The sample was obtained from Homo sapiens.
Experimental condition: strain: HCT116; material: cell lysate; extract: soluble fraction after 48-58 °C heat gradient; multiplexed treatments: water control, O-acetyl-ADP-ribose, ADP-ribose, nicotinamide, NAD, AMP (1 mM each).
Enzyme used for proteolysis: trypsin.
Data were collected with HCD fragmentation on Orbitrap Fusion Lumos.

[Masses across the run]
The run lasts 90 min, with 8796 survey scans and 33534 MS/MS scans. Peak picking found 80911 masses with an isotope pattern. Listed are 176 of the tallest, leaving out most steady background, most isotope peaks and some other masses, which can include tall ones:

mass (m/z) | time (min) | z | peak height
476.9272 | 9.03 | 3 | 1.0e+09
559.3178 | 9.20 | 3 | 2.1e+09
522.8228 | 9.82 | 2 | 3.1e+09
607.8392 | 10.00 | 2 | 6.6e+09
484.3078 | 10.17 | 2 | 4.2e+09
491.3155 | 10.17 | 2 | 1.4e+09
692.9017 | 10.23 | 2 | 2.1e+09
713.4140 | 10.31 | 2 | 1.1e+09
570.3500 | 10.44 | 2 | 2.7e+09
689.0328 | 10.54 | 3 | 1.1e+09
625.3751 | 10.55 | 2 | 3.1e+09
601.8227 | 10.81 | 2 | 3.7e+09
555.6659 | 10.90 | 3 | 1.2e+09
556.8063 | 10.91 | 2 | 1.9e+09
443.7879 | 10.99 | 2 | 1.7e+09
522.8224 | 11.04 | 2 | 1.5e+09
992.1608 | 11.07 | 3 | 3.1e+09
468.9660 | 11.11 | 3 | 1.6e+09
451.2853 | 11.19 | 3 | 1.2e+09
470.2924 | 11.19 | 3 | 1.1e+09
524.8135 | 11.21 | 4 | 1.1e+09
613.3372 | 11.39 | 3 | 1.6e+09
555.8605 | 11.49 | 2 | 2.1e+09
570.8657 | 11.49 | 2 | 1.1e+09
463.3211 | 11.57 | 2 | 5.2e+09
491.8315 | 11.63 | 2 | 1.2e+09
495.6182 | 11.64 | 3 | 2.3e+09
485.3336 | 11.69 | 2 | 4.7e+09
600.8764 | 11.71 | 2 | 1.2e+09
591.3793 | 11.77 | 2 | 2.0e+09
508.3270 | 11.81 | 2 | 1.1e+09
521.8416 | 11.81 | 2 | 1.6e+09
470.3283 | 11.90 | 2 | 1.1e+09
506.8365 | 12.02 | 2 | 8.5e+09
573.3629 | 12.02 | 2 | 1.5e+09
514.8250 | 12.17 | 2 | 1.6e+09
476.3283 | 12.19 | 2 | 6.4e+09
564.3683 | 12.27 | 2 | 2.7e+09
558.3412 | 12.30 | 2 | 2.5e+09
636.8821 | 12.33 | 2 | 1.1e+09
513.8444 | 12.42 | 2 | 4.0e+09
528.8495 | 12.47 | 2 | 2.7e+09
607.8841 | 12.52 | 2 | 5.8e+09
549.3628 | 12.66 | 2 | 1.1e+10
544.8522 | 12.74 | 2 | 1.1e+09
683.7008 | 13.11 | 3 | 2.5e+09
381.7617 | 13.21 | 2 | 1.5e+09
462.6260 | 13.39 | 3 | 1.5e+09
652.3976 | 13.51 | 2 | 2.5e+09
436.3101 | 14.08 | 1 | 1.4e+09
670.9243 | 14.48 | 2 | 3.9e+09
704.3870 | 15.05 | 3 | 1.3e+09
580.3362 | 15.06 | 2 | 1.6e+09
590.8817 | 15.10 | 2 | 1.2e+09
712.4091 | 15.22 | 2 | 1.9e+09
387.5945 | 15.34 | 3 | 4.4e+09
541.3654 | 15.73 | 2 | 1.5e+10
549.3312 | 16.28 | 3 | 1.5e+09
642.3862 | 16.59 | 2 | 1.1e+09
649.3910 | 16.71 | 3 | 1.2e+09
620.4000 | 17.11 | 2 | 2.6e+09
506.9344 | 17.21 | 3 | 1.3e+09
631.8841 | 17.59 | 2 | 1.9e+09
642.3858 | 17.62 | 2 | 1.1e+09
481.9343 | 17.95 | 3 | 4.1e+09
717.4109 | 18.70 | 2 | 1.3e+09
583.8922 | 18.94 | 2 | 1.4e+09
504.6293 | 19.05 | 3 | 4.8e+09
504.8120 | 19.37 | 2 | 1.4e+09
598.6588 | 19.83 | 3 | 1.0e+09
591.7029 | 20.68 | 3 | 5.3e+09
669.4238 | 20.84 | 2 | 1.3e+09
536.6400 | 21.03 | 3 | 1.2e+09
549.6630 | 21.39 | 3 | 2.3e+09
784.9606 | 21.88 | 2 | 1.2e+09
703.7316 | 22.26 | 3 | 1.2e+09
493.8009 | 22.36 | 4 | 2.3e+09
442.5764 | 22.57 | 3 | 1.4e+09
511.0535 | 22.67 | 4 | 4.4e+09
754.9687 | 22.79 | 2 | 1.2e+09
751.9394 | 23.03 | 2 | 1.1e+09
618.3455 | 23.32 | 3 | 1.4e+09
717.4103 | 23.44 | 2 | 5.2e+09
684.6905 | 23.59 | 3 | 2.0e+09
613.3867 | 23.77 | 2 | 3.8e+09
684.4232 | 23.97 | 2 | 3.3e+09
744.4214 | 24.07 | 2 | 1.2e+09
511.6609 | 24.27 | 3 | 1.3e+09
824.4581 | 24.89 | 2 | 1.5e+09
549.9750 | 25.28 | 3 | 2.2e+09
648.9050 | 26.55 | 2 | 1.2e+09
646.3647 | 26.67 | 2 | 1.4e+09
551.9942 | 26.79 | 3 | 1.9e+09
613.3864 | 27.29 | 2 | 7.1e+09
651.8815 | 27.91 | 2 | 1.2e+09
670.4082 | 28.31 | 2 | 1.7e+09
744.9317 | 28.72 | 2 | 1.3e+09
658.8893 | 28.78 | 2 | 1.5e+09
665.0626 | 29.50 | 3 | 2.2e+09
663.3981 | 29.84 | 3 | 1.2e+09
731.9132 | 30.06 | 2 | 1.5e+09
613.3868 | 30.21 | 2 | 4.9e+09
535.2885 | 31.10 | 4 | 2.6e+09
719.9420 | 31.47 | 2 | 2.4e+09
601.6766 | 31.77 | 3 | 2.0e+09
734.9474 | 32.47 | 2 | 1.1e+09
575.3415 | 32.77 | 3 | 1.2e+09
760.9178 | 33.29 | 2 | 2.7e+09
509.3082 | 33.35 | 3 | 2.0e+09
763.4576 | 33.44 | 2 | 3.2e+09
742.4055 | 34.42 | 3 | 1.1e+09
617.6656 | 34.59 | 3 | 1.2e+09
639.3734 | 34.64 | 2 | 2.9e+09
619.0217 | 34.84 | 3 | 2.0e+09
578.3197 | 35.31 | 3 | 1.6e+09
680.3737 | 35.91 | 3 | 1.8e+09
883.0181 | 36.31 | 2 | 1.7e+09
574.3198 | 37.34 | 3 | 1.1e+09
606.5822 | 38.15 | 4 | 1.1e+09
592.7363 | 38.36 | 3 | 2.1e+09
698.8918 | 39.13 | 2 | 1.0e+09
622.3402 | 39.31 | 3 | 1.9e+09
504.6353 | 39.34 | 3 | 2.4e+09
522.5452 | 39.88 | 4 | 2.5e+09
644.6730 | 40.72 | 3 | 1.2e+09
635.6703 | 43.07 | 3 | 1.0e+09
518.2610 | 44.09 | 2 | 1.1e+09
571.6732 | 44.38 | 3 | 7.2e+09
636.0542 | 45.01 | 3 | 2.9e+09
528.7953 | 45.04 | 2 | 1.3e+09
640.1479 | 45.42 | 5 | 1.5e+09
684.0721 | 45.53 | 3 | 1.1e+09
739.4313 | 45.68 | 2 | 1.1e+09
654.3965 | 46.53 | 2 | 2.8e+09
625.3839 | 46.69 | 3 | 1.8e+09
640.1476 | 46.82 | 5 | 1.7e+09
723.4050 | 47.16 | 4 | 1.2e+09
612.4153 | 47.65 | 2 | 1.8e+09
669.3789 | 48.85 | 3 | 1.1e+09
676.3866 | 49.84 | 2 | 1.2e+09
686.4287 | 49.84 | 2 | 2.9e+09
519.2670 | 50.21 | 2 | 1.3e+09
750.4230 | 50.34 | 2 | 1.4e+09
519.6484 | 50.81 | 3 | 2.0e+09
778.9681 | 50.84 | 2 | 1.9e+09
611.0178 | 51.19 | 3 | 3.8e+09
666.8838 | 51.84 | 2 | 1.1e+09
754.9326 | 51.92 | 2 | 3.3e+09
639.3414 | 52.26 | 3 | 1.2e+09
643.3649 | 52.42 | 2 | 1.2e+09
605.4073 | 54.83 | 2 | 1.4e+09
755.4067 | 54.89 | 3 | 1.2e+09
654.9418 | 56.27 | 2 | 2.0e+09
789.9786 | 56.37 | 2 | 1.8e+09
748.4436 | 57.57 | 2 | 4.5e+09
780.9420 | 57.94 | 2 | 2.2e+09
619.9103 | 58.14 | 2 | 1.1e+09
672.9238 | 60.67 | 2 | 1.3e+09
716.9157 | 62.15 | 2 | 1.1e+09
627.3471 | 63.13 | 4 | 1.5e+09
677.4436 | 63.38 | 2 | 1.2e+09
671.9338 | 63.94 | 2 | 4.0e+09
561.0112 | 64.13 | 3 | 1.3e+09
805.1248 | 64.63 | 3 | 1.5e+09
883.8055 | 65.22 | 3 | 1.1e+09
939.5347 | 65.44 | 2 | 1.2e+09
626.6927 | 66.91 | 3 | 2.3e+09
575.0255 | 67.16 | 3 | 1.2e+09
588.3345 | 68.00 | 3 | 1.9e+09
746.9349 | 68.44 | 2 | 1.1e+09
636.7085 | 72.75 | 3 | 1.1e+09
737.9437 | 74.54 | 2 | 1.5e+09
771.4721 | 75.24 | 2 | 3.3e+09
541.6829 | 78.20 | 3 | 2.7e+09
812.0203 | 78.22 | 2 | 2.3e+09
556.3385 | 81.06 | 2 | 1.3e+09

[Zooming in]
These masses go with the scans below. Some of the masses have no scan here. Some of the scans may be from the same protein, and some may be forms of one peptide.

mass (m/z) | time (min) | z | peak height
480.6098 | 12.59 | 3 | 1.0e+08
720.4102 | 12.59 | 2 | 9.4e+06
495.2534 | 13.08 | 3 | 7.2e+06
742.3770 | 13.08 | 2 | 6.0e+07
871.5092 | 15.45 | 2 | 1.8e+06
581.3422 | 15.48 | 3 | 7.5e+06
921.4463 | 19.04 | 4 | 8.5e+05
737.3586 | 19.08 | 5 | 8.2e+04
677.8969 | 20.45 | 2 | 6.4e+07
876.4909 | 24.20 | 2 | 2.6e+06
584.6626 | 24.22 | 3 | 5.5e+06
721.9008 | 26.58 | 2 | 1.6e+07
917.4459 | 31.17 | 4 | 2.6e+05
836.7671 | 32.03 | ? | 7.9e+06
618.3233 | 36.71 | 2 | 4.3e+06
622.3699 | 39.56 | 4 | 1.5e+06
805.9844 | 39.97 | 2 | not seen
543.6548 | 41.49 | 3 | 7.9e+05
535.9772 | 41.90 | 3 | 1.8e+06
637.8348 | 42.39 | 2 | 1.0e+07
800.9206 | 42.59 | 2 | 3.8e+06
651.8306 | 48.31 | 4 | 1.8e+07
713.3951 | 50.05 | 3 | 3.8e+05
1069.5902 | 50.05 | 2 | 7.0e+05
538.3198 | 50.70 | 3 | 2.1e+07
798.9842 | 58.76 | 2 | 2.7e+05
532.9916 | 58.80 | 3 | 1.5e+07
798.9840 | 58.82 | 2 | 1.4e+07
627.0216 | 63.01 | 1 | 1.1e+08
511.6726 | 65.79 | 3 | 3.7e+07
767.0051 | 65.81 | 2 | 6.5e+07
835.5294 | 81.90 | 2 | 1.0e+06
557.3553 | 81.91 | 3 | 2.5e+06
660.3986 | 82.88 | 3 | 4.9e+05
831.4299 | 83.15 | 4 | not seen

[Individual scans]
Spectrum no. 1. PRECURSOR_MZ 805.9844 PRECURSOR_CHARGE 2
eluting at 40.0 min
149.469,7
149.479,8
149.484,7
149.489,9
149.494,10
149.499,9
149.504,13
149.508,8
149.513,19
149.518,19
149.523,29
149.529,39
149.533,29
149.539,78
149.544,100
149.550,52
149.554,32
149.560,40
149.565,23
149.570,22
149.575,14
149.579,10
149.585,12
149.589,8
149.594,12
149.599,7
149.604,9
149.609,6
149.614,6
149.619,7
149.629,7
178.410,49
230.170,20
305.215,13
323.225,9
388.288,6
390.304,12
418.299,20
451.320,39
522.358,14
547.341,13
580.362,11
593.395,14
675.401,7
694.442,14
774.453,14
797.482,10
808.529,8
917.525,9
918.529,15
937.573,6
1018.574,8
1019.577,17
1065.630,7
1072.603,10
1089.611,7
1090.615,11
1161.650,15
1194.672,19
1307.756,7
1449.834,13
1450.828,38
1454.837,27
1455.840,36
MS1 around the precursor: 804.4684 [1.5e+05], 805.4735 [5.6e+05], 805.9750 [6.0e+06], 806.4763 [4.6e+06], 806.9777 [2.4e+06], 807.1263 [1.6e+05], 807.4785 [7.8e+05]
Assignment: (tmtpro)-IEQELTAAK(tmtpro) (firm, 99%)
Source protein: Charged multivesicular body protein 4b (CHMP4B, Q9H444)
What each peak is: 451.320 is y1 | 522.358 is y2 | 593.395 is y3 | 694.442 is y4 | 418.299 is b1 | 547.341 is b2 | 675.401 is b3 | 917.525 is b5 | 1018.574 is b6 | 1089.611 is b7 | 390.304 is a1 | 305.215 is intact tag

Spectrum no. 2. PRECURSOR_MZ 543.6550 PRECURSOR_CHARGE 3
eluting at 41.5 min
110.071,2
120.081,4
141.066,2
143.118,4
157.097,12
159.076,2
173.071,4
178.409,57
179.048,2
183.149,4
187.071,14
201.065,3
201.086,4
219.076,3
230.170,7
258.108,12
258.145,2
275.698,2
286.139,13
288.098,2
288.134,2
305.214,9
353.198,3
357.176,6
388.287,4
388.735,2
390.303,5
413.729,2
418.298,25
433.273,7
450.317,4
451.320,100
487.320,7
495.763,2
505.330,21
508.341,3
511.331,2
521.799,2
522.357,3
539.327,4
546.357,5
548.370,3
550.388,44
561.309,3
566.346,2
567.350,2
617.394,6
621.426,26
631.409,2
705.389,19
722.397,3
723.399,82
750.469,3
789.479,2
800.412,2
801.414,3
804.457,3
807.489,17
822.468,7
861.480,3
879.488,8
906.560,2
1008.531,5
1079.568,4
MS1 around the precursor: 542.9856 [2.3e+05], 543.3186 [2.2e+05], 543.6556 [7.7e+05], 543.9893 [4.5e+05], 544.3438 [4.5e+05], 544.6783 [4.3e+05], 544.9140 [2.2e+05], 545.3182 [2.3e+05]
Assignment: (tmtpro)-ISW(diox)VGEAVK(tmtpro) (good, 90%)
Source protein: DNA (cytosine-5)-methyltransferase 1 (DNMT1, P26358)
What each peak is: 451.320 is y1 | 550.388 is y2 | 275.698 is y2²⁺ | 621.426 is y3 | 750.469 is y4 | 807.489 is y5 | 906.560 is y6 | 418.298 is b1 | 505.330 is b2 | 723.399 is b3 | 822.468 is b4 | 879.488 is b5 | 1008.531 is b6 | 1079.568 is b7 | 789.479 is y5-H2O | 487.320 is b2-H2O | 705.389 is b3-H2O | 804.457 is b4-H2O | 861.480 is b5-H2O | 390.303 is a1 | 157.097 is VG internal | 159.076 is GE-CO internal | 187.071 is GE internal | 201.086 is EA internal | 258.108 is GEA internal | 286.139 is VGE internal | 357.176 is VGEA internal | 305.214 is intact tag

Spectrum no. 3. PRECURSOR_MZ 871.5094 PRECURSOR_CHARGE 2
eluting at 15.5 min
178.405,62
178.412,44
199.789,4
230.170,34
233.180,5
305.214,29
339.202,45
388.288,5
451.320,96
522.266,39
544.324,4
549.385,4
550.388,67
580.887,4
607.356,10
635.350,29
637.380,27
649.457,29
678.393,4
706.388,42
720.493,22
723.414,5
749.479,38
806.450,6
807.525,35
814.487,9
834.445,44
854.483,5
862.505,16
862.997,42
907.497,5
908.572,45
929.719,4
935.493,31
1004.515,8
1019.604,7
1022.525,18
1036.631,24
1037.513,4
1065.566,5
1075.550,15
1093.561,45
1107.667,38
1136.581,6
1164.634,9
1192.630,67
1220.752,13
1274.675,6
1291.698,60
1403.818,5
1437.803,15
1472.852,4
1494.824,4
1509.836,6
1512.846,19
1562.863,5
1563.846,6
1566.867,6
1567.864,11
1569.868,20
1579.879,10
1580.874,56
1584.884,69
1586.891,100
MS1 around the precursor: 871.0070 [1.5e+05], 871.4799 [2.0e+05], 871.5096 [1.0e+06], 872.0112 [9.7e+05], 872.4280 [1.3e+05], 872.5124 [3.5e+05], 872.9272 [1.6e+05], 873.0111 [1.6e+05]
Assignment: (tmtpro)-NCIAQTSAVVK(tmtpro) (firm, 99%)
Source protein: Protein MIX23 (MIX23, Q4VC31)
What each peak is: 451.320 is y1 | 550.388 is y2 | 649.457 is y3 | 720.493 is y4 | 807.525 is y5 | 908.572 is y6 | 1036.631 is y7 | 1107.667 is y8 | 1220.752 is y9 | 522.266 is b2 | 635.350 is b3 | 706.388 is b4 | 834.445 is b5 | 935.493 is b6 | 1022.525 is b7 | 1093.561 is b8 | 1192.630 is b9 | 1291.698 is b10 | 1019.604 is y7-NH3 | 1004.515 is b7-H2O | 1075.550 is b8-H2O | 1274.675 is b10-NH3 | 607.356 is a3 | 678.393 is a4 | 806.450 is a5 | 907.497 is a6 | 1065.566 is a8 | 1164.634 is a9 | 862.505 is parent-H2O²⁺ | 862.997 is parent-NH3²⁺ | 305.214 is intact tag

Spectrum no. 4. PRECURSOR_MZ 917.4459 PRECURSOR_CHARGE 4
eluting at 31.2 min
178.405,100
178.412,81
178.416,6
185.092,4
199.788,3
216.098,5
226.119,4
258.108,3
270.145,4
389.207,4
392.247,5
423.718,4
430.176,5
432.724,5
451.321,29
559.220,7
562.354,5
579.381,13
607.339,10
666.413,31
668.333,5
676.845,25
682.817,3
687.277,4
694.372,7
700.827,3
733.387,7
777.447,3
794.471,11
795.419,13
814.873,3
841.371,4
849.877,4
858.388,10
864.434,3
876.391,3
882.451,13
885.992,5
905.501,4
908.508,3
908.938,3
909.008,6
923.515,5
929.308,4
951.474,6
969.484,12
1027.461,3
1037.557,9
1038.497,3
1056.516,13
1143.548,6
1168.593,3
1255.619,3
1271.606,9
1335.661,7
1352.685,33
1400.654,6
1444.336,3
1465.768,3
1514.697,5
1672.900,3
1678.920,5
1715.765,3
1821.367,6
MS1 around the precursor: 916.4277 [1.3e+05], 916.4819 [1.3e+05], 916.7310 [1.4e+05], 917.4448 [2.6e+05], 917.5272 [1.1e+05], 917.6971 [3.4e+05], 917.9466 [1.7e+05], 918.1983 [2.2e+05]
Assignment: (tmtpro)-SSQSTSSSSQENNSAQSSLLPSMNEQSQK(tmtpro) (firm, 99%)
Source protein: Transcription termination factor 3, mitochondrial (MTERF3, Q96E29)
What each peak is: 451.321 is y1 | 579.381 is y2 | 666.413 is y3 | 794.471 is y4 | 923.515 is y5 | 1037.557 is y6 | 1168.593 is y7 | 1255.619 is y8 | 1352.685 is y9 | 676.845 is y9²⁺ | 1465.768 is y10 | 733.387 is y10²⁺ | 392.247 is b1 | 607.339 is b3 | 694.372 is b4 | 795.419 is b5 | 882.451 is b6 | 969.484 is b7 | 1056.516 is b8 | 1143.548 is b9 | 1271.606 is b10 | 1400.654 is b11 | 1514.697 is b12 | 1715.765 is b14 | 562.354 is y2-NH3 | 777.447 is y4-NH3 | 905.501 is y5-H2O | 1335.661 is y9-NH3 | 668.333 is y9-NH3²⁺ | 864.434 is b6-H2O | 951.474 is b7-H2O | 1038.497 is b8-H2O | 185.092 is PS internal | 216.098 is SQ internal | 258.108 is QE internal | 430.176 is PSMN internal | 559.220 is PSMNE internal | 687.277 is PSMNEQ internal

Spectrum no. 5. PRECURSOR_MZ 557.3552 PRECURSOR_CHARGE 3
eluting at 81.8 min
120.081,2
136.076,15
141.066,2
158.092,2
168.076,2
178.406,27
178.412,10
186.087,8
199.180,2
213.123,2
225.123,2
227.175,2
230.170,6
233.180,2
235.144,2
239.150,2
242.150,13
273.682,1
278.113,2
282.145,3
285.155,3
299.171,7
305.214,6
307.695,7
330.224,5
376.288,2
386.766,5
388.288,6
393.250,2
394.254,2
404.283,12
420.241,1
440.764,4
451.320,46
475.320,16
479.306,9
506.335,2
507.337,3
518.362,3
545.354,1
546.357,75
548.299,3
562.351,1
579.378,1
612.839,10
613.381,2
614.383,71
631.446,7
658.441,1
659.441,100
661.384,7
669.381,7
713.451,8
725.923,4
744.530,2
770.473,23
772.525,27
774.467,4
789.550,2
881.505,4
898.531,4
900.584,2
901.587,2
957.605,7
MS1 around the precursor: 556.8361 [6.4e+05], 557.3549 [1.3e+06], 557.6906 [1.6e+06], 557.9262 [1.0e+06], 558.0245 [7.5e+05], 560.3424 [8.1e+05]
Assignment: (tmtpro)-VAAILQGVYK(tmtpro) (firm, 99%)
Source protein: Acyl-CoA dehydrogenase family member 10 (ACAD10, Q6JQN1)
What each peak is: 451.320 is y1 | 614.383 is y2 | 307.695 is y2²⁺ | 713.451 is y3 | 770.473 is y4 | 898.531 is y5 | 404.283 is b1 | 475.320 is b2 | 546.357 is b3 | 659.441 is b4 | 772.525 is b5 | 900.584 is b6 | 957.605 is b7 | 881.505 is y5-NH3 | 376.288 is a1 | 518.362 is a3 | 631.446 is a4 | 744.530 is a5 | 158.092 is QG-CO internal | 186.087 is QG internal | 199.180 is IL-CO internal | 227.175 is IL internal | 242.150 is LQ internal | 285.155 is QGV internal | 299.171 is LQG internal | 136.076 is immonium Y | 305.214 is intact tag | 901.587 is b6 isotope

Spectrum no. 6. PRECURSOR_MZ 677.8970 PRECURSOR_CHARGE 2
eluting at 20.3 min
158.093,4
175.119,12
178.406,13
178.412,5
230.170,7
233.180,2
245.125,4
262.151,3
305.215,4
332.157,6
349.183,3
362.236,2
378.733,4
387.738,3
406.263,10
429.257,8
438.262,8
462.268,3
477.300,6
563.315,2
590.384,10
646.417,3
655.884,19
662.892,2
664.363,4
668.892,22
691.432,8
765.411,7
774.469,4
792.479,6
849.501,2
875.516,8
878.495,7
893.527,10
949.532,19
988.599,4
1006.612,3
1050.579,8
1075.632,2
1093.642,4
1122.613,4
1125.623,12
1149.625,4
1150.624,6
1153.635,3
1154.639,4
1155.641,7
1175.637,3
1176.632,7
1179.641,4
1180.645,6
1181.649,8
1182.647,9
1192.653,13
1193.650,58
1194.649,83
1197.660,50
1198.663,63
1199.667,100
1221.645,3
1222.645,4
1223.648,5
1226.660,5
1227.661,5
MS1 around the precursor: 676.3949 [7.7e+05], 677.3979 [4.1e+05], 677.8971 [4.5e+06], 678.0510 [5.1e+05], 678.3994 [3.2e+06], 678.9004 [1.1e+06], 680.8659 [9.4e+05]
Assignment: (tmtpro)-TALTTTISSR (firm, 99%)
Source protein: Methylthioribose-1-phosphate isomerase (MRI1, Q9BV20)
What each peak is: 175.119 is y1 | 262.151 is y2 | 349.183 is y3 | 462.268 is y4 | 563.315 is y5 | 664.363 is y6 | 765.411 is y7 | 878.495 is y8 | 949.532 is y9 | 406.263 is b1 | 477.300 is b2 | 590.384 is b3 | 691.432 is b4 | 792.479 is b5 | 893.527 is b6 | 1006.612 is b7 | 1093.642 is b8 | 158.093 is y1-NH3 | 245.125 is y2-NH3 | 332.157 is y3-NH3 | 774.469 is b5-H2O | 875.516 is b6-H2O | 988.599 is b7-H2O | 1075.632 is b8-H2O | 668.892 is parent-H2O²⁺ | 305.215 is intact tag

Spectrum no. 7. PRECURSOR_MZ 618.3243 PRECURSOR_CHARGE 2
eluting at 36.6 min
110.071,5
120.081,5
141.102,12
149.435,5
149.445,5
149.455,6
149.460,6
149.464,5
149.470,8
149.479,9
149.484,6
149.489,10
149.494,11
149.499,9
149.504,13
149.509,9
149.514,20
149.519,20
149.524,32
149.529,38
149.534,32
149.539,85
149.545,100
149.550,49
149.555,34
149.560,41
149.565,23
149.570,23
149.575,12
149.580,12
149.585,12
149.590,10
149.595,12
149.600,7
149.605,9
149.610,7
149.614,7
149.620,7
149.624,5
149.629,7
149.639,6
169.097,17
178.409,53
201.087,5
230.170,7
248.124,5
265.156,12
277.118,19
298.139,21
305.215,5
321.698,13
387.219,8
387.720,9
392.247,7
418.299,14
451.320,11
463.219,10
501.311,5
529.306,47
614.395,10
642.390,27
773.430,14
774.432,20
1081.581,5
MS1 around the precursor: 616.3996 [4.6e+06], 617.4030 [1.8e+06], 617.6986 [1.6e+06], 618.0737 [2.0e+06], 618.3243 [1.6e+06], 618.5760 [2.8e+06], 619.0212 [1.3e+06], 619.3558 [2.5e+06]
Assignment: (tmtpro)-SHIMPAEF (speculative, 35%)
Source protein: Ester hydrolase C11orf54 (C11orf54, Q9H0W9), if the peptide is right
What each peak is: 463.219 is y4 | 392.247 is b1 | 529.306 is b2 | 642.390 is b3 | 773.430 is b4 | 387.219 is b4²⁺ | 277.118 is y2-H2O | 501.311 is a2 | 614.395 is a3 | 110.071 is immonium H | 120.081 is immonium F | 305.215 is intact tag

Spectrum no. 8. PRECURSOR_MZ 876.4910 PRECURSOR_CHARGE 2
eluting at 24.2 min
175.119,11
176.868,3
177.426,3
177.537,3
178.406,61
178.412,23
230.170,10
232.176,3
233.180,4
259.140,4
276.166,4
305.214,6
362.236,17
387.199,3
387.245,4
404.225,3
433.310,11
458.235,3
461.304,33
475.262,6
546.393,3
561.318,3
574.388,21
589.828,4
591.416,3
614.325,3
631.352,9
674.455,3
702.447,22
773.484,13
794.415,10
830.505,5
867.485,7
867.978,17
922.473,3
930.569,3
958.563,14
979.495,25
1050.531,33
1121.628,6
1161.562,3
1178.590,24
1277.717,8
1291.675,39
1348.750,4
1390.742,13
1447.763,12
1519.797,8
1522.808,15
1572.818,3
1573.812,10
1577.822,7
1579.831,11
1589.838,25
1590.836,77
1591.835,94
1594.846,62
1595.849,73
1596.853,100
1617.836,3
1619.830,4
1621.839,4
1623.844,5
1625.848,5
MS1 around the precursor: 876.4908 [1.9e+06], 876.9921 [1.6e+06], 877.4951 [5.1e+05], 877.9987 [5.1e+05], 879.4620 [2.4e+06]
Assignment: (tmtpro)-GVLQAGQYGVAQTR (firm, 99%)
Source protein: DNA (cytosine-5)-methyltransferase 1 (DNMT1, P26358)
What each peak is: 175.119 is y1 | 276.166 is y2 | 404.225 is y3 | 475.262 is y4 | 631.352 is y6 | 794.415 is y7 | 922.473 is y8 | 979.495 is y9 | 1050.531 is y10 | 1178.590 is y11 | 1291.675 is y12 | 1390.742 is y13 | 362.236 is b1 | 461.304 is b2 | 574.388 is b3 | 702.447 is b4 | 773.484 is b5 | 830.505 is b6 | 958.563 is b7 | 1121.628 is b8 | 1277.717 is b10 | 1348.750 is b11 | 259.140 is y2-NH3 | 387.199 is y3-NH3 | 458.235 is y4-NH3 | 614.325 is y6-NH3 | 1161.562 is y11-NH3 | 433.310 is a2 | 546.393 is a3 | 674.455 is a4 | 930.569 is a7 | 867.485 is parent-H2O²⁺ | 867.978 is parent-NH3²⁺ | 305.214 is intact tag

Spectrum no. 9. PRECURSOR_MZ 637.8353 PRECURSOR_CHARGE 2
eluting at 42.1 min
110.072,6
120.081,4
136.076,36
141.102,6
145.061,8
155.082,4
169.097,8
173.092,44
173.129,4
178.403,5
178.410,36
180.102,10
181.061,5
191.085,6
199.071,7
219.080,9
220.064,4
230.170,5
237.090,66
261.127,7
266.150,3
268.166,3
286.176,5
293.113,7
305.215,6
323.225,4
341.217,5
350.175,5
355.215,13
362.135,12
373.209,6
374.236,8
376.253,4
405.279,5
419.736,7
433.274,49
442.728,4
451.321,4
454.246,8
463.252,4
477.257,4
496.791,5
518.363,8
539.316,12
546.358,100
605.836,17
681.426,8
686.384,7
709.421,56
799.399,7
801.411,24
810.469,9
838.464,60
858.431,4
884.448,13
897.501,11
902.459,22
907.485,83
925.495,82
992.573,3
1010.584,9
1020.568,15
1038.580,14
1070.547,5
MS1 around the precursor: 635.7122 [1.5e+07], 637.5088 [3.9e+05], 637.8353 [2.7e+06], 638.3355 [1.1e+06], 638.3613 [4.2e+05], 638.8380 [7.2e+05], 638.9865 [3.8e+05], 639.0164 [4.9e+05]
Assignment: (tmtpro)-QLYESLM(ox)A (firm, 99%)
Source protein: Protein MIX23 (MIX23, Q4VC31)
What each peak is: 237.090 is y2 | 350.175 is y3 | 433.274 is b1 | 546.358 is b2 | 709.421 is b3 | 838.464 is b4 | 925.495 is b5 | 1038.580 is b6 | 173.092 is y2-CH4SO | 219.080 is y2-H2O | 286.176 is y3-CH4SO | 373.209 is y4-CH4SO | 907.485 is b5-H2O | 1020.568 is b6-H2O | 405.279 is a1 | 518.363 is a2 | 681.426 is a3 | 810.469 is a4 | 897.501 is a5 | 1010.584 is a6 | 605.836 is parent-CH4SO²⁺ | 261.127 is LM(ox) internal | 293.113 is YE internal | 136.076 is immonium Y | 305.215 is intact tag

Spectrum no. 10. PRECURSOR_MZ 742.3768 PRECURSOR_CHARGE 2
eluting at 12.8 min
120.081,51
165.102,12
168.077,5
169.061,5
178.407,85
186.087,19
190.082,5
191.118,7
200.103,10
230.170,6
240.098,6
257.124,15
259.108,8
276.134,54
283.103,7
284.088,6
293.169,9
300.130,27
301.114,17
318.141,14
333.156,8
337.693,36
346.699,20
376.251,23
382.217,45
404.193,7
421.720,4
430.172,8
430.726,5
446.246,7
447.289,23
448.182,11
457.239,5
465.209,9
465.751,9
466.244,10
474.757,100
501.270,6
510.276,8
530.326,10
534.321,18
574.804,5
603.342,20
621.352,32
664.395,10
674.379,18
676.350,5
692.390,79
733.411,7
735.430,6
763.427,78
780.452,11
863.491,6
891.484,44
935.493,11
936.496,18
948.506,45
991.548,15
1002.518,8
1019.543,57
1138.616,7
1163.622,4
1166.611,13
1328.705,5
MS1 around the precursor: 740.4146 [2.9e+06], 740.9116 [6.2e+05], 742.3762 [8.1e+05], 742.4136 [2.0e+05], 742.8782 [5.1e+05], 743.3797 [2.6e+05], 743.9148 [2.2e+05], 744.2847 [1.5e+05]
Assignment: (tmtpro)-AASSAAQGAFQGN (firm, 99%)
Source protein: Secretory carrier-associated membrane protein 2 (SCAMP2, O15127)
What each peak is: 190.082 is y2 | 318.141 is y3 | 465.209 is y4 | 376.251 is b1 | 447.289 is b2 | 534.321 is b3 | 621.352 is b4 | 692.390 is b5 | 763.427 is b6 | 891.484 is b7 | 948.506 is b8 | 1019.543 is b9 | 1166.611 is b10 | 300.130 is y3-H2O | 301.114 is y3-NH3 | 448.182 is y4-NH3 | 603.342 is b4-H2O | 674.379 is b5-H2O | 1002.518 is b9-NH3 | 664.395 is a5 | 735.430 is a6 | 863.491 is a7 | 991.548 is a9 | 1138.616 is a10 | 186.087 is QG internal | 200.103 is AQ internal | 257.124 is AQG internal | 276.134 is FQ internal | 333.156 is FQG internal | 404.193 is QGAF internal | 120.081 is immonium F

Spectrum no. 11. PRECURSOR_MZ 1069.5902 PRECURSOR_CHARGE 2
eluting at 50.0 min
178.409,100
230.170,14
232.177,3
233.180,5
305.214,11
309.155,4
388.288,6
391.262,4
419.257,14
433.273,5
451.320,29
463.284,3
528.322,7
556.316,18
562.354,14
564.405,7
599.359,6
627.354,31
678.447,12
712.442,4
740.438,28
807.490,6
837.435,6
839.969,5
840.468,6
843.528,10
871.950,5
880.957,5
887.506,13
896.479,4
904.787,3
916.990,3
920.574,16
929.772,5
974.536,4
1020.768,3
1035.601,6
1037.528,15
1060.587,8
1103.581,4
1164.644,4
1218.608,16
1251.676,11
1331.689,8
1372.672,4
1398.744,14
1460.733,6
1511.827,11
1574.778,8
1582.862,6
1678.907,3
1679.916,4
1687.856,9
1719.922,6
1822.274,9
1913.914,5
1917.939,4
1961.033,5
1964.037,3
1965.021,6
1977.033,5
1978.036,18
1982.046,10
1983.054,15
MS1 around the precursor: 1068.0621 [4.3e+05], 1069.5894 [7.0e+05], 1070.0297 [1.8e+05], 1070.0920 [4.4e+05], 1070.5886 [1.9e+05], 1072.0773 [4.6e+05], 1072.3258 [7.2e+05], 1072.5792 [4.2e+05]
Assignment: (tmtpro)-NHAIFSEDLENLK(tmtpro) (firm, 99%)
Source protein: Transcription termination factor 3, mitochondrial (MTERF3, Q96E29)
What each peak is: 451.320 is y1 | 564.405 is y2 | 678.447 is y3 | 807.490 is y4 | 920.574 is y5 | 1035.601 is y6 | 1164.644 is y7 | 1251.676 is y8 | 1398.744 is y9 | 1511.827 is y10 | 1582.862 is y11 | 1719.922 is y12 | 419.257 is b1 | 556.316 is b2 | 627.354 is b3 | 740.438 is b4 | 887.506 is b5 | 974.536 is b6 | 1103.581 is b7 | 1218.608 is b8 | 1331.689 is b9 | 1460.733 is b10 | 1574.778 is b11 | 1687.856 is b12 | 391.262 is a1 | 528.322 is a2 | 599.359 is a3 | 712.442 is a4 | 1060.587 is parent-H2O²⁺ | 305.214 is intact tag

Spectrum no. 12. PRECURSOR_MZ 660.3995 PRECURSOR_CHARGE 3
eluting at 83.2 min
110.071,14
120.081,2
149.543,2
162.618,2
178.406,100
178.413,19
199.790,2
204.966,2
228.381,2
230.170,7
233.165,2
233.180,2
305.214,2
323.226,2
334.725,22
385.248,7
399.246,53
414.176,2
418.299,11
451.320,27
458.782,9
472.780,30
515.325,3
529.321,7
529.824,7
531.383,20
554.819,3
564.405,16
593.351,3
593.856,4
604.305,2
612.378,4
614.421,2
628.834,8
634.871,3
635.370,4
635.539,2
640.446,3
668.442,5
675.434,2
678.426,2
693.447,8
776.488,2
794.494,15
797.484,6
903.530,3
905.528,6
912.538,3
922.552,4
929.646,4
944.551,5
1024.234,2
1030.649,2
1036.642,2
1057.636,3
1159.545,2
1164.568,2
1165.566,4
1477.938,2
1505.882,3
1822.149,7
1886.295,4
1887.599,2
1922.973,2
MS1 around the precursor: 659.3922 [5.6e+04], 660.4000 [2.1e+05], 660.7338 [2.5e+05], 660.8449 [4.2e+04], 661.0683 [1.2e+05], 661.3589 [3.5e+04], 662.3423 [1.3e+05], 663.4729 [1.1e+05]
Assignment: (tmtpro)-LLHEFLQTEIK(tmtpro) (firm, 99%)
Source protein: DNA (cytosine-5)-methyltransferase 1 (DNMT1, P26358)
What each peak is: 451.320 is y1 | 564.405 is y2 | 693.447 is y3 | 794.494 is y4 | 922.552 is y5 | 418.299 is b1 | 531.383 is b2 | 668.442 is b3 | 334.725 is b3²⁺ | 797.484 is b4 | 399.246 is b4²⁺ | 944.551 is b5 | 472.780 is b5²⁺ | 1057.636 is b6 | 529.321 is b6²⁺ | 593.351 is b7²⁺ | 675.434 is y3-H2O | 776.488 is y4-H2O | 905.528 is y5-NH3 | 634.871 is b8-H2O²⁺ | 640.446 is a3 | 414.176 is HEF internal | 110.071 is immonium H | 120.081 is immonium F | 305.214 is intact tag | 529.824 is b6²⁺ isotope | 635.370 is b8-H2O²⁺ isotope

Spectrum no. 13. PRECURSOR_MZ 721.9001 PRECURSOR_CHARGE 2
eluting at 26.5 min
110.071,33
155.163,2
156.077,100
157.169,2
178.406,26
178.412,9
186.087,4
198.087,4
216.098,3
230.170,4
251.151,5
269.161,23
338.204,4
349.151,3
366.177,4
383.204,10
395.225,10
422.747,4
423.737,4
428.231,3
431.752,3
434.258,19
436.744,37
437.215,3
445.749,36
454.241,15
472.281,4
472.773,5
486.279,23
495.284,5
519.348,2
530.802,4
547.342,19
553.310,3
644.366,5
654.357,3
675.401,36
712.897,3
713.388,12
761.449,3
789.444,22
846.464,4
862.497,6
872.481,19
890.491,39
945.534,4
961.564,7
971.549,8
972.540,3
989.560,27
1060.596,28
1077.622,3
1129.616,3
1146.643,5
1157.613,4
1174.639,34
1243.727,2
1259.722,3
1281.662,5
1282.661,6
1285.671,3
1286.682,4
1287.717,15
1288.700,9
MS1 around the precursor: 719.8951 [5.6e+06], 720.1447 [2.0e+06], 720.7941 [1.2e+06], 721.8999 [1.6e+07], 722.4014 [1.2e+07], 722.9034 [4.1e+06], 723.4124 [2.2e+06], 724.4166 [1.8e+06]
Assignment: (tmtpro)-ELQNTVANLH (firm, 99%)
Source protein: Secretory carrier-associated membrane protein 2 (SCAMP2, O15127)
What each peak is: 156.077 is y1 | 269.161 is y2 | 383.204 is y3 | 454.241 is y4 | 553.310 is y5 | 654.357 is y6 | 434.258 is b1 | 547.342 is b2 | 675.401 is b3 | 789.444 is b4 | 890.491 is b5 | 989.560 is b6 | 1060.596 is b7 | 1174.639 is b8 | 1287.717 is b9 | 251.151 is y2-H2O | 366.177 is y3-NH3 | 437.215 is y4-NH3 | 872.481 is b5-H2O | 971.549 is b6-H2O | 972.540 is b6-NH3 | 1157.613 is b8-NH3 | 519.348 is a2 | 761.449 is a4 | 862.497 is a5 | 961.564 is a6 | 1146.643 is a8 | 1259.722 is a9 | 712.897 is parent-H2O²⁺ | 713.388 is parent-NH3²⁺ | 186.087 is AN internal | 198.087 is NT-H2O internal | 216.098 is NT internal | 110.071 is immonium H

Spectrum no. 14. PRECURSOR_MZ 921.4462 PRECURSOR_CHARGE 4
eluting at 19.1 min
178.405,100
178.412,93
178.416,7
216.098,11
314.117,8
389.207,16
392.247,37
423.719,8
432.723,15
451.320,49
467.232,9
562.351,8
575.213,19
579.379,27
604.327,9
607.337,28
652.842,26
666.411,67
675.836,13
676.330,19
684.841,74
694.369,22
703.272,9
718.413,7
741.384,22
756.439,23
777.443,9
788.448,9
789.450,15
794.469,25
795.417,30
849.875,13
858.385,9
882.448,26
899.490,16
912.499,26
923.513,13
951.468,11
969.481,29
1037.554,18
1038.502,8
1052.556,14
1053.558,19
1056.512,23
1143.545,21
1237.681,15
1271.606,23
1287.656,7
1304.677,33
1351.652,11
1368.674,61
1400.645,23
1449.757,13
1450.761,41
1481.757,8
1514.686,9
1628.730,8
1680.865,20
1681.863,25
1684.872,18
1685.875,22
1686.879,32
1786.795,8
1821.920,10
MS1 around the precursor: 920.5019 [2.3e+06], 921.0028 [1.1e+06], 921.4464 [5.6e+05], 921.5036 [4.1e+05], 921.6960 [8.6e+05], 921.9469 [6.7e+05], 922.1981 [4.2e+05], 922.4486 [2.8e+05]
Relative to scan 4, the neutral mass is about 16.00 Da heavier. Shared peaks include scan 4's b11, b12, y1, y2, y3, y4, y5 and y6. Moved by the same mass, divided by the ion's charge: that scan's y9 to 1368.674, y9²⁺ to 684.841, y10 to 1481.757, y10²⁺ to 741.384.
Assignment: (tmtpro)-SSQSTSSSSQENNSAQSSLLPSM(ox)NEQSQK(tmtpro) (good, 90%) / (tmtpro)-SSQSTSSSSQENNSAQSSLLP(ox)SMNEQSQK(tmtpro) (speculative, 5%)
Too few site-determining ions to place the modification firmly.
Source protein: Transcription termination factor 3, mitochondrial (MTERF3, Q96E29)
What each peak is, assuming the first: 451.320 is y1 | 579.379 is y2 | 666.411 is y3 | 794.469 is y4 | 923.513 is y5 | 1037.554 is y6 | 1368.674 is y9 | 684.841 is y9²⁺ | 1481.757 is y10 | 741.384 is y10²⁺ | 1681.863 is y12 | 392.247 is b1 | 607.337 is b3 | 694.369 is b4 | 795.417 is b5 | 882.448 is b6 | 969.481 is b7 | 1056.512 is b8 | 1143.545 is b9 | 1271.606 is b10 | 1400.645 is b11 | 1514.686 is b12 | 1628.730 is b13 | 1786.795 is b15 | 562.351 is y2-NH3 | 777.443 is y4-NH3 | 1304.677 is y9-CH4SO | 1351.652 is y9-NH3 | 652.842 is y9-CH4SO²⁺ | 675.836 is y9-H2O²⁺ | 676.330 is y9-NH3²⁺ | 951.468 is b7-H2O | 1038.502 is b8-H2O | 216.098 is SQ internal | 575.213 is PSM(ox)NE internal | 703.272 is PSM(ox)NEQ internal

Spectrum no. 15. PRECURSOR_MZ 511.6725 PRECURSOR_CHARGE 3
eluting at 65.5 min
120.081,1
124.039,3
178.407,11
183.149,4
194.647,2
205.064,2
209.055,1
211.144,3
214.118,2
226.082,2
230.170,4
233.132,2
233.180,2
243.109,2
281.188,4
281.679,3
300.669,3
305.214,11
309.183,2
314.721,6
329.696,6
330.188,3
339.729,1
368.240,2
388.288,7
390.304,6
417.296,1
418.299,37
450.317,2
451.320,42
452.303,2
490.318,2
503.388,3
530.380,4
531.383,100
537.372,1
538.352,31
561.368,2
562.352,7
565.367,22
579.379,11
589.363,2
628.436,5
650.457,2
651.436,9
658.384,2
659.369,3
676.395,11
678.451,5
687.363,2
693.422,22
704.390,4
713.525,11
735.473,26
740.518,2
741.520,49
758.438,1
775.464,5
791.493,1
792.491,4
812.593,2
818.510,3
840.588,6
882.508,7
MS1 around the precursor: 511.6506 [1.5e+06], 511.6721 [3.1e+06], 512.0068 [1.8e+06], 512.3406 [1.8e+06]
Assignment: (tmtpro)-LLPLVNQK(tmtpro) (firm, 99%)
Source protein: Ester hydrolase C11orf54 (C11orf54, Q9H0W9)
What each peak is: 451.320 is y1 | 579.379 is y2 | 693.422 is y3 | 792.491 is y4 | 418.299 is b1 | 531.383 is b2 | 628.436 is b3 | 741.520 is b4 | 840.588 is b5 | 561.368 is y2-H2O | 562.352 is y2-NH3 | 281.679 is y2-NH3²⁺ | 676.395 is y3-NH3 | 775.464 is y4-NH3 | 390.304 is a1 | 503.388 is a2 | 713.525 is a4 | 812.593 is a5 | 183.149 is LP-CO internal | 211.144 is LP internal | 214.118 is VN internal | 243.109 is NQ internal | 305.214 is intact tag

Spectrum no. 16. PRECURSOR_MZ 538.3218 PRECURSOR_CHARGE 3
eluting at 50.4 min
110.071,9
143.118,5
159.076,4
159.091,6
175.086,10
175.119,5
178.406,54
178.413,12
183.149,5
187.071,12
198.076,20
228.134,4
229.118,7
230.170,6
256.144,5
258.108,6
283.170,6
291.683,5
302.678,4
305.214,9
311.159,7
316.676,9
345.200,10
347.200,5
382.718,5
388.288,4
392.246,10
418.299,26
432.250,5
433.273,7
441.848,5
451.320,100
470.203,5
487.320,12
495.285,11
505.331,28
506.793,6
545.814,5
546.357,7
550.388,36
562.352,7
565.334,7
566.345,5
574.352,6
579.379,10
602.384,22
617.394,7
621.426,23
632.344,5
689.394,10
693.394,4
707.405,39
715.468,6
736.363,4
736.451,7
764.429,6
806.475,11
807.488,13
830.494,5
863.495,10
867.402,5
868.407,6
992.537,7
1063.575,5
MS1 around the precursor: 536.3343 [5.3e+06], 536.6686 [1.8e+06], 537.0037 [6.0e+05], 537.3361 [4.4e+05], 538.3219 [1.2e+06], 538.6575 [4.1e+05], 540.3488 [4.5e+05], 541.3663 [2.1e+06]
Compared with scan 2, this peptide measures about 16.00 Da lighter. The peaks in common include scan 2's b1, b2, y1, y2, y3 and y5. Moved by the same mass: that scan's b3 to 707.405, b4 to 806.475, b5 to 863.495, b6 to 992.537, b7 to 1063.575.
Assignment: (tmtpro)-ISW(ox)VGEAVK(tmtpro) (good, 90%)
Source protein: DNA (cytosine-5)-methyltransferase 1 (DNMT1, P26358)
What each peak is: 451.320 is y1 | 550.388 is y2 | 621.426 is y3 | 807.488 is y5 | 418.299 is b1 | 505.331 is b2 | 707.405 is b3 | 806.475 is b4 | 863.495 is b5 | 992.537 is b6 | 1063.575 is b7 | 545.814 is y7-H2O²⁺ | 487.320 is b2-H2O | 689.394 is b3-H2O | 159.076 is GE-CO internal | 187.071 is GE internal | 258.108 is GEA internal | 159.091 is immonium W | 305.214 is intact tag

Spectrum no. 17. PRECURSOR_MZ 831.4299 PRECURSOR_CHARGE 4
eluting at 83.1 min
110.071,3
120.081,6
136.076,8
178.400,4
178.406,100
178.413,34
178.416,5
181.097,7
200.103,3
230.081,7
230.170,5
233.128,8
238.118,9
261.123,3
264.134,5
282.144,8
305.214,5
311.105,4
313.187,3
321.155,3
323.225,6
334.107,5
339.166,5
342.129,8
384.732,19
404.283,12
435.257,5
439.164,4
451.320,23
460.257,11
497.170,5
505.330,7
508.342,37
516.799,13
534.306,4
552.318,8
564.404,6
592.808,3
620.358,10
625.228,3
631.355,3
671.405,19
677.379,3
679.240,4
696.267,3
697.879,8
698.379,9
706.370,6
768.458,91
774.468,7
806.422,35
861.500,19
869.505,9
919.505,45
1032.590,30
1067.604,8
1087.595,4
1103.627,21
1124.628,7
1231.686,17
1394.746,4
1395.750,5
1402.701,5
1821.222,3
Assignment: (tmtpro)-VTN(deam)GELLAQYM(ox)ADAASELGPTTPYGK(tmtpro) (firm, 99%)
Source protein: Endophilin-B2 (SH3GLB2, Q9NR46)
What each peak is: 451.320 is y1 | 508.342 is y2 | 671.405 is y3 | 768.458 is y4 | 384.732 is y4²⁺ | 869.505 is y5 | 435.257 is y5²⁺ | 1067.604 is y7 | 534.306 is y7²⁺ | 1124.628 is y8 | 404.283 is b1 | 505.330 is b2 | 620.358 is b3 | 677.379 is b4 | 806.422 is b5 | 919.505 is b6 | 1032.590 is b7 | 1103.627 is b8 | 1231.686 is b9 | 1394.746 is b10 | 200.103 is AQ internal | 233.128 is PY-CO internal | 261.123 is PY internal | 311.105 is YM(ox) internal | 313.187 is LAQ internal | 334.107 is M(ox)AD internal | 439.164 is QYM(ox) internal | 497.170 is YM(ox)AD internal | 136.076 is immonium Y | 305.214 is intact tag | 1395.750 is b10 isotope

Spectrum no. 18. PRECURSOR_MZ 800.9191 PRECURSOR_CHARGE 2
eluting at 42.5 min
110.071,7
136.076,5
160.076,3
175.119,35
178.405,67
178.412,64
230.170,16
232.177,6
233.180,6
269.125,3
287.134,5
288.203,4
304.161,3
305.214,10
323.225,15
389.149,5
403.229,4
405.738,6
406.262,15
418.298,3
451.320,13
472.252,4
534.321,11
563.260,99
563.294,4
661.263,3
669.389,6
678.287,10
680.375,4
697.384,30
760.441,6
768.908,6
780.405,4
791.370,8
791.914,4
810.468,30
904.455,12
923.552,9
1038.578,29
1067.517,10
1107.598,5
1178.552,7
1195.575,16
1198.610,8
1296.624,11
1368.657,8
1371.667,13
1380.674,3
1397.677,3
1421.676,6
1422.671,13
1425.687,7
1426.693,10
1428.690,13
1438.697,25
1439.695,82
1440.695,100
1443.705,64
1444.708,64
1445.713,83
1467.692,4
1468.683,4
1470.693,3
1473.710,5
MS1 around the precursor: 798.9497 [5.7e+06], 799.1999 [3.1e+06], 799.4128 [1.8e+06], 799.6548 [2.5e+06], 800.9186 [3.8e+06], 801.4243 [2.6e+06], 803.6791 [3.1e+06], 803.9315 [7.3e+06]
Assignment: no confident match

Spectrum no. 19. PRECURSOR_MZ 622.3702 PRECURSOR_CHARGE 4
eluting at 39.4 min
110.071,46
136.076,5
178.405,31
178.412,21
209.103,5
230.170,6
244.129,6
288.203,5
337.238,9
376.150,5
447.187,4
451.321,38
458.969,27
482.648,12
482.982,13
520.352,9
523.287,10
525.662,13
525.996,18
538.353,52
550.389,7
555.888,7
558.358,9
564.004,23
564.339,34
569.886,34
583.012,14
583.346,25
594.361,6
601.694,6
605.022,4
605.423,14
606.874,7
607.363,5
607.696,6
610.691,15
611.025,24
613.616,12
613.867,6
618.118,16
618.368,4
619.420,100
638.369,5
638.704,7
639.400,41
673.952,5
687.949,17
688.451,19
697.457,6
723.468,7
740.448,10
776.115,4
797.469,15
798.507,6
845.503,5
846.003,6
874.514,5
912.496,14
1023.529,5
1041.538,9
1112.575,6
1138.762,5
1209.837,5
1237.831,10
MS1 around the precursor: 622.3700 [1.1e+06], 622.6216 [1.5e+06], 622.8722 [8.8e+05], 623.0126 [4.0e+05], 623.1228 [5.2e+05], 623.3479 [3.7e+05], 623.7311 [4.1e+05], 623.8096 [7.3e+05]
Assignment: (tmtpro)-VLRPGLVVVHAEDGTTSK(tmtpro) (firm, 99%)
Source protein: ATP synthase F(1) complex subunit delta, mitochondrial (ATP5F1D, P30049)
What each peak is: 451.321 is y1 | 538.353 is y2 | 639.400 is y3 | 740.448 is y4 | 797.469 is y5 | 912.496 is y6 | 1041.538 is y7 | 1112.575 is y8 | 337.238 is b3²⁺ | 520.352 is b7²⁺ | 1138.762 is b8 | 569.886 is b8²⁺ | 1237.831 is b9 | 619.420 is b9²⁺ | 687.949 is b10²⁺ | 458.969 is b10³⁺ | 723.468 is b11²⁺ | 482.648 is b11³⁺ | 525.662 is b12³⁺ | 845.503 is b13²⁺ | 564.004 is b13³⁺ | 583.012 is b14³⁺ | 1023.529 is y7-H2O | 1209.837 is a9 | 618.118 is parent-NH3⁴⁺ | 209.103 is HA internal | 110.071 is immonium H | 482.982 is b11³⁺ isotope | 525.996 is b12³⁺ isotope | 564.339 is b13³⁺ isotope | 583.346 is b14³⁺ isotope | 618.368 is parent-NH3⁴⁺ isotope | 688.451 is b10²⁺ isotope | 846.003 is b13²⁺ isotope

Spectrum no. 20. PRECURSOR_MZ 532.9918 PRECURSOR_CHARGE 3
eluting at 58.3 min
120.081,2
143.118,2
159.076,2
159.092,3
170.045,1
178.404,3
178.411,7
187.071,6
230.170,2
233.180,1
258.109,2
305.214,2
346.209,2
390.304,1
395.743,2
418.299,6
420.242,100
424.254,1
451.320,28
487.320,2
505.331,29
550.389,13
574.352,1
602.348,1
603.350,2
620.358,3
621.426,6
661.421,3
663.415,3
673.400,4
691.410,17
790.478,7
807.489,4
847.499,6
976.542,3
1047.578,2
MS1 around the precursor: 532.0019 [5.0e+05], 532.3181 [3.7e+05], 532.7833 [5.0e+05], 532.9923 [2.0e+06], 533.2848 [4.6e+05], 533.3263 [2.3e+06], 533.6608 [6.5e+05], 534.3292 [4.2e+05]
Against scan 16, the neutral mass is about 15.99 Da lighter. The peaks in common include scan 16's b1, b2, y1, y2, y3 and y5. Moved by the same mass: scan 16's b3 to 691.410, b4 to 790.478, b5 to 847.499, b6 to 976.542, b7 to 1047.578.
Assignment: (tmtpro)-ISWVGEAVK(tmtpro) (firm, 99%)
Source protein: DNA (cytosine-5)-methyltransferase 1 (DNMT1, P26358)
What each peak is: 451.320 is y1 | 550.389 is y2 | 621.426 is y3 | 807.489 is y5 | 418.299 is b1 | 505.331 is b2 | 691.410 is b3 | 790.478 is b4 | 847.499 is b5 | 976.542 is b6 | 1047.578 is b7 | 487.320 is b2-H2O | 673.400 is b3-H2O | 390.304 is a1 | 663.415 is a3 | 159.076 is GE-CO internal | 187.071 is GE internal | 258.109 is GEA internal | 159.092 is immonium W | 305.214 is intact tag

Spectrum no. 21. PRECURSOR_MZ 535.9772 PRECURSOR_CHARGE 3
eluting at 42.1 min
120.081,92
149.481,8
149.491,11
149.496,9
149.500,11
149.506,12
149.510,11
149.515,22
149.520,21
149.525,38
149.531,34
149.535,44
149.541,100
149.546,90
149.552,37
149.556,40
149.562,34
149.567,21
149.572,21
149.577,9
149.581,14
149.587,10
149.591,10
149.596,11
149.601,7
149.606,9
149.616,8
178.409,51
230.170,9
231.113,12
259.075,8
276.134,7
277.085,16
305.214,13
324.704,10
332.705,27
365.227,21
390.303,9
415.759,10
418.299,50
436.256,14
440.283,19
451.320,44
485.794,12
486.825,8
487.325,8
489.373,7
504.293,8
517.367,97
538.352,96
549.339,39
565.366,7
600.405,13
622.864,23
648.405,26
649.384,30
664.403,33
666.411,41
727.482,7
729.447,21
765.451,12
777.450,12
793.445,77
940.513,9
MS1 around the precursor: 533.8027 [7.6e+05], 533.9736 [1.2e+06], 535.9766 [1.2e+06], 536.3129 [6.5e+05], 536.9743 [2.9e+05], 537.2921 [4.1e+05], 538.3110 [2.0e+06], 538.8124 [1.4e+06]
Assignment: (tmtpro)-LVM(ox)EFQSK(tmtpro) (firm, 99%)
Source protein: Bridge-like lipid transfer protein family member 3A (BLTP3A, Q6BDS2)
What each peak is: 451.320 is y1 | 538.352 is y2 | 666.411 is y3 | 418.299 is b1 | 517.367 is b2 | 664.403 is b3 | 793.445 is b4 | 940.513 is b5 | 648.405 is y3-H2O | 649.384 is y3-NH3 | 324.704 is y3-H2O²⁺ | 600.405 is b3-CH4SO | 729.447 is b4-CH4SO | 390.303 is a1 | 489.373 is a2 | 765.451 is a4 | 120.081 is immonium F | 305.214 is intact tag

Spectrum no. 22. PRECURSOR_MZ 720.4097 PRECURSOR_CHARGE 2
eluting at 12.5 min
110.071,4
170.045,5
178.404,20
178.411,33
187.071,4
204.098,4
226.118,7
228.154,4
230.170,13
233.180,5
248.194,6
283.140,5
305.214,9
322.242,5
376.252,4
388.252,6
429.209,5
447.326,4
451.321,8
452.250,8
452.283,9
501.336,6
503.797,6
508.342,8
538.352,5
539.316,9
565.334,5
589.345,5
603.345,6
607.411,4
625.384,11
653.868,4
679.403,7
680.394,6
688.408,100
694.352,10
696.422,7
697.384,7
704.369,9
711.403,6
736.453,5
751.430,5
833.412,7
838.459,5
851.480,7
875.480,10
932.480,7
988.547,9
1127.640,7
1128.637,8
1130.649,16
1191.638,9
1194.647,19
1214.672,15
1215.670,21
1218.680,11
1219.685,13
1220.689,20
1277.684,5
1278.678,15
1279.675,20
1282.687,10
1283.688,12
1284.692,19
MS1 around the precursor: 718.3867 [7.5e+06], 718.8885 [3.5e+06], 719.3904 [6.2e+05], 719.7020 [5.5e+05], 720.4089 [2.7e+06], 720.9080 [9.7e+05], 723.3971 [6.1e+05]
Assignment: (tmtpro)-FHDEVGK(tmtpro) (good, 90%)
Source protein: ADP-ribosylation factor-binding protein GGA1 (GGA1, Q9UJY5)
What each peak is: 451.321 is y1 | 508.342 is y2 | 607.411 is y3 | 736.453 is y4 | 851.480 is y5 | 988.547 is y6 | 452.283 is b1 | 589.345 is b2 | 704.369 is b3 | 833.412 is b4 | 932.480 is b5 | 711.403 is parent-H2O²⁺ | 110.071 is immonium H | 305.214 is intact tag

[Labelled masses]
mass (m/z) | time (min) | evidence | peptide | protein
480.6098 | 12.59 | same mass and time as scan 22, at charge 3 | (tmtpro)-FHDEVGK(tmtpro) | GGA1
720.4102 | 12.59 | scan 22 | (tmtpro)-FHDEVGK(tmtpro) | GGA1
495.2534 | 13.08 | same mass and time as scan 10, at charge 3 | (tmtpro)-AASSAAQGAFQGN | SCAMP2
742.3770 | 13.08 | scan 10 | (tmtpro)-AASSAAQGAFQGN | SCAMP2
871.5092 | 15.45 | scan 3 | (tmtpro)-NCIAQTSAVVK(tmtpro) | MIX23
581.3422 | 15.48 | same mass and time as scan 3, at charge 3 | (tmtpro)-NCIAQTSAVVK(tmtpro) | MIX23
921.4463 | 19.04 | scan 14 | (tmtpro)-SSQSTSSSSQENNSAQSSLLPSM(ox)NEQSQK(tmtpro) (site uncertain) | MTERF3
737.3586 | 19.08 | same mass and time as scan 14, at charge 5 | (tmtpro)-SSQSTSSSSQENNSAQSSLLPSM(ox)NEQSQK(tmtpro) (site uncertain) | MTERF3
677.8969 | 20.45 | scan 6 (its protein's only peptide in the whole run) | (tmtpro)-TALTTTISSR | MRI1 (rests on one peptide)
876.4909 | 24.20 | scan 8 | (tmtpro)-GVLQAGQYGVAQTR | DNMT1
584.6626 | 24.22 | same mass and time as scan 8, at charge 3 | (tmtpro)-GVLQAGQYGVAQTR | DNMT1
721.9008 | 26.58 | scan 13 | (tmtpro)-ELQNTVANLH | SCAMP2
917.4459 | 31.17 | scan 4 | (tmtpro)-SSQSTSSSSQENNSAQSSLLPSMNEQSQK(tmtpro) | MTERF3
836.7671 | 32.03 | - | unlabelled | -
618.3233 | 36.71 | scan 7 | (tmtpro)-SHIMPAEF (only a guess) | C11orf54, if the peptide is right
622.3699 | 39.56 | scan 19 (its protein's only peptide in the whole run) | (tmtpro)-VLRPGLVVVHAEDGTTSK(tmtpro) | ATP5F1D (rests on one peptide)
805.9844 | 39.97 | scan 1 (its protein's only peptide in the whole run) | (tmtpro)-IEQELTAAK(tmtpro) | CHMP4B (rests on one peptide)
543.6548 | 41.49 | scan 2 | (tmtpro)-ISW(diox)VGEAVK(tmtpro) | DNMT1
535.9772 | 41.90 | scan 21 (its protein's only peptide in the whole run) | (tmtpro)-LVM(ox)EFQSK(tmtpro) | BLTP3A (rests on one peptide)
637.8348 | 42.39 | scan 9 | (tmtpro)-QLYESLM(ox)A | MIX23
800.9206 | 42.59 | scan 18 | unlabelled | -
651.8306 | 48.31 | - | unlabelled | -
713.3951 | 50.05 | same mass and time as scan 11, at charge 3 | (tmtpro)-NHAIFSEDLENLK(tmtpro) | MTERF3
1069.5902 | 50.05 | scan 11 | (tmtpro)-NHAIFSEDLENLK(tmtpro) | MTERF3
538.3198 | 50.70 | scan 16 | (tmtpro)-ISW(ox)VGEAVK(tmtpro) | DNMT1
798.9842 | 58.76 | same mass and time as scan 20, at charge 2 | (tmtpro)-ISWVGEAVK(tmtpro) | DNMT1
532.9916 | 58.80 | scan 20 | (tmtpro)-ISWVGEAVK(tmtpro) | DNMT1
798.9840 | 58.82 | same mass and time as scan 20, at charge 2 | (tmtpro)-ISWVGEAVK(tmtpro) | DNMT1
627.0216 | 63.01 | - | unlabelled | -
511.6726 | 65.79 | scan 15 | (tmtpro)-LLPLVNQK(tmtpro) | C11orf54
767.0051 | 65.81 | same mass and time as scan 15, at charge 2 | (tmtpro)-LLPLVNQK(tmtpro) | C11orf54
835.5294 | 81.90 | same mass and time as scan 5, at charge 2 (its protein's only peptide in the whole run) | (tmtpro)-VAAILQGVYK(tmtpro) | ACAD10 (rests on one peptide)
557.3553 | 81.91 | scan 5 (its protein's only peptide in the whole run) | (tmtpro)-VAAILQGVYK(tmtpro) | ACAD10 (rests on one peptide)
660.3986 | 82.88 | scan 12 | (tmtpro)-LLHEFLQTEIK(tmtpro) | DNMT1
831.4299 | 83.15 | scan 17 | (tmtpro)-VTN(deam)GELLAQYM(ox)ADAASELGPTTPYGK(tmtpro) | SH3GLB2

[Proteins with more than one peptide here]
- Scans 2, 8, 12, 16 and 20: 3 peptides of DNA (cytosine-5)-methyltransferase 1 (DNMT1, P26358). These scans cover residues 48-58, 731-739 and 1297-1310 of its 1616 residues.
- Scans 3 and 9: 2 peptides of Protein MIX23 (MIX23, Q4VC31). These scans cover residues 55-62 and 73-83 of its 144 residues.
- Scans 4, 11 and 14: 2 peptides of Transcription termination factor 3, mitochondrial (MTERF3, Q96E29). These scans cover residues 69-97 and 212-224 of its 417 residues.
- Scans 10 and 13: 2 peptides of Secretory carrier-associated membrane protein 2 (SCAMP2, O15127). These scans cover residues 105-114 and 317-329 of its 329 residues.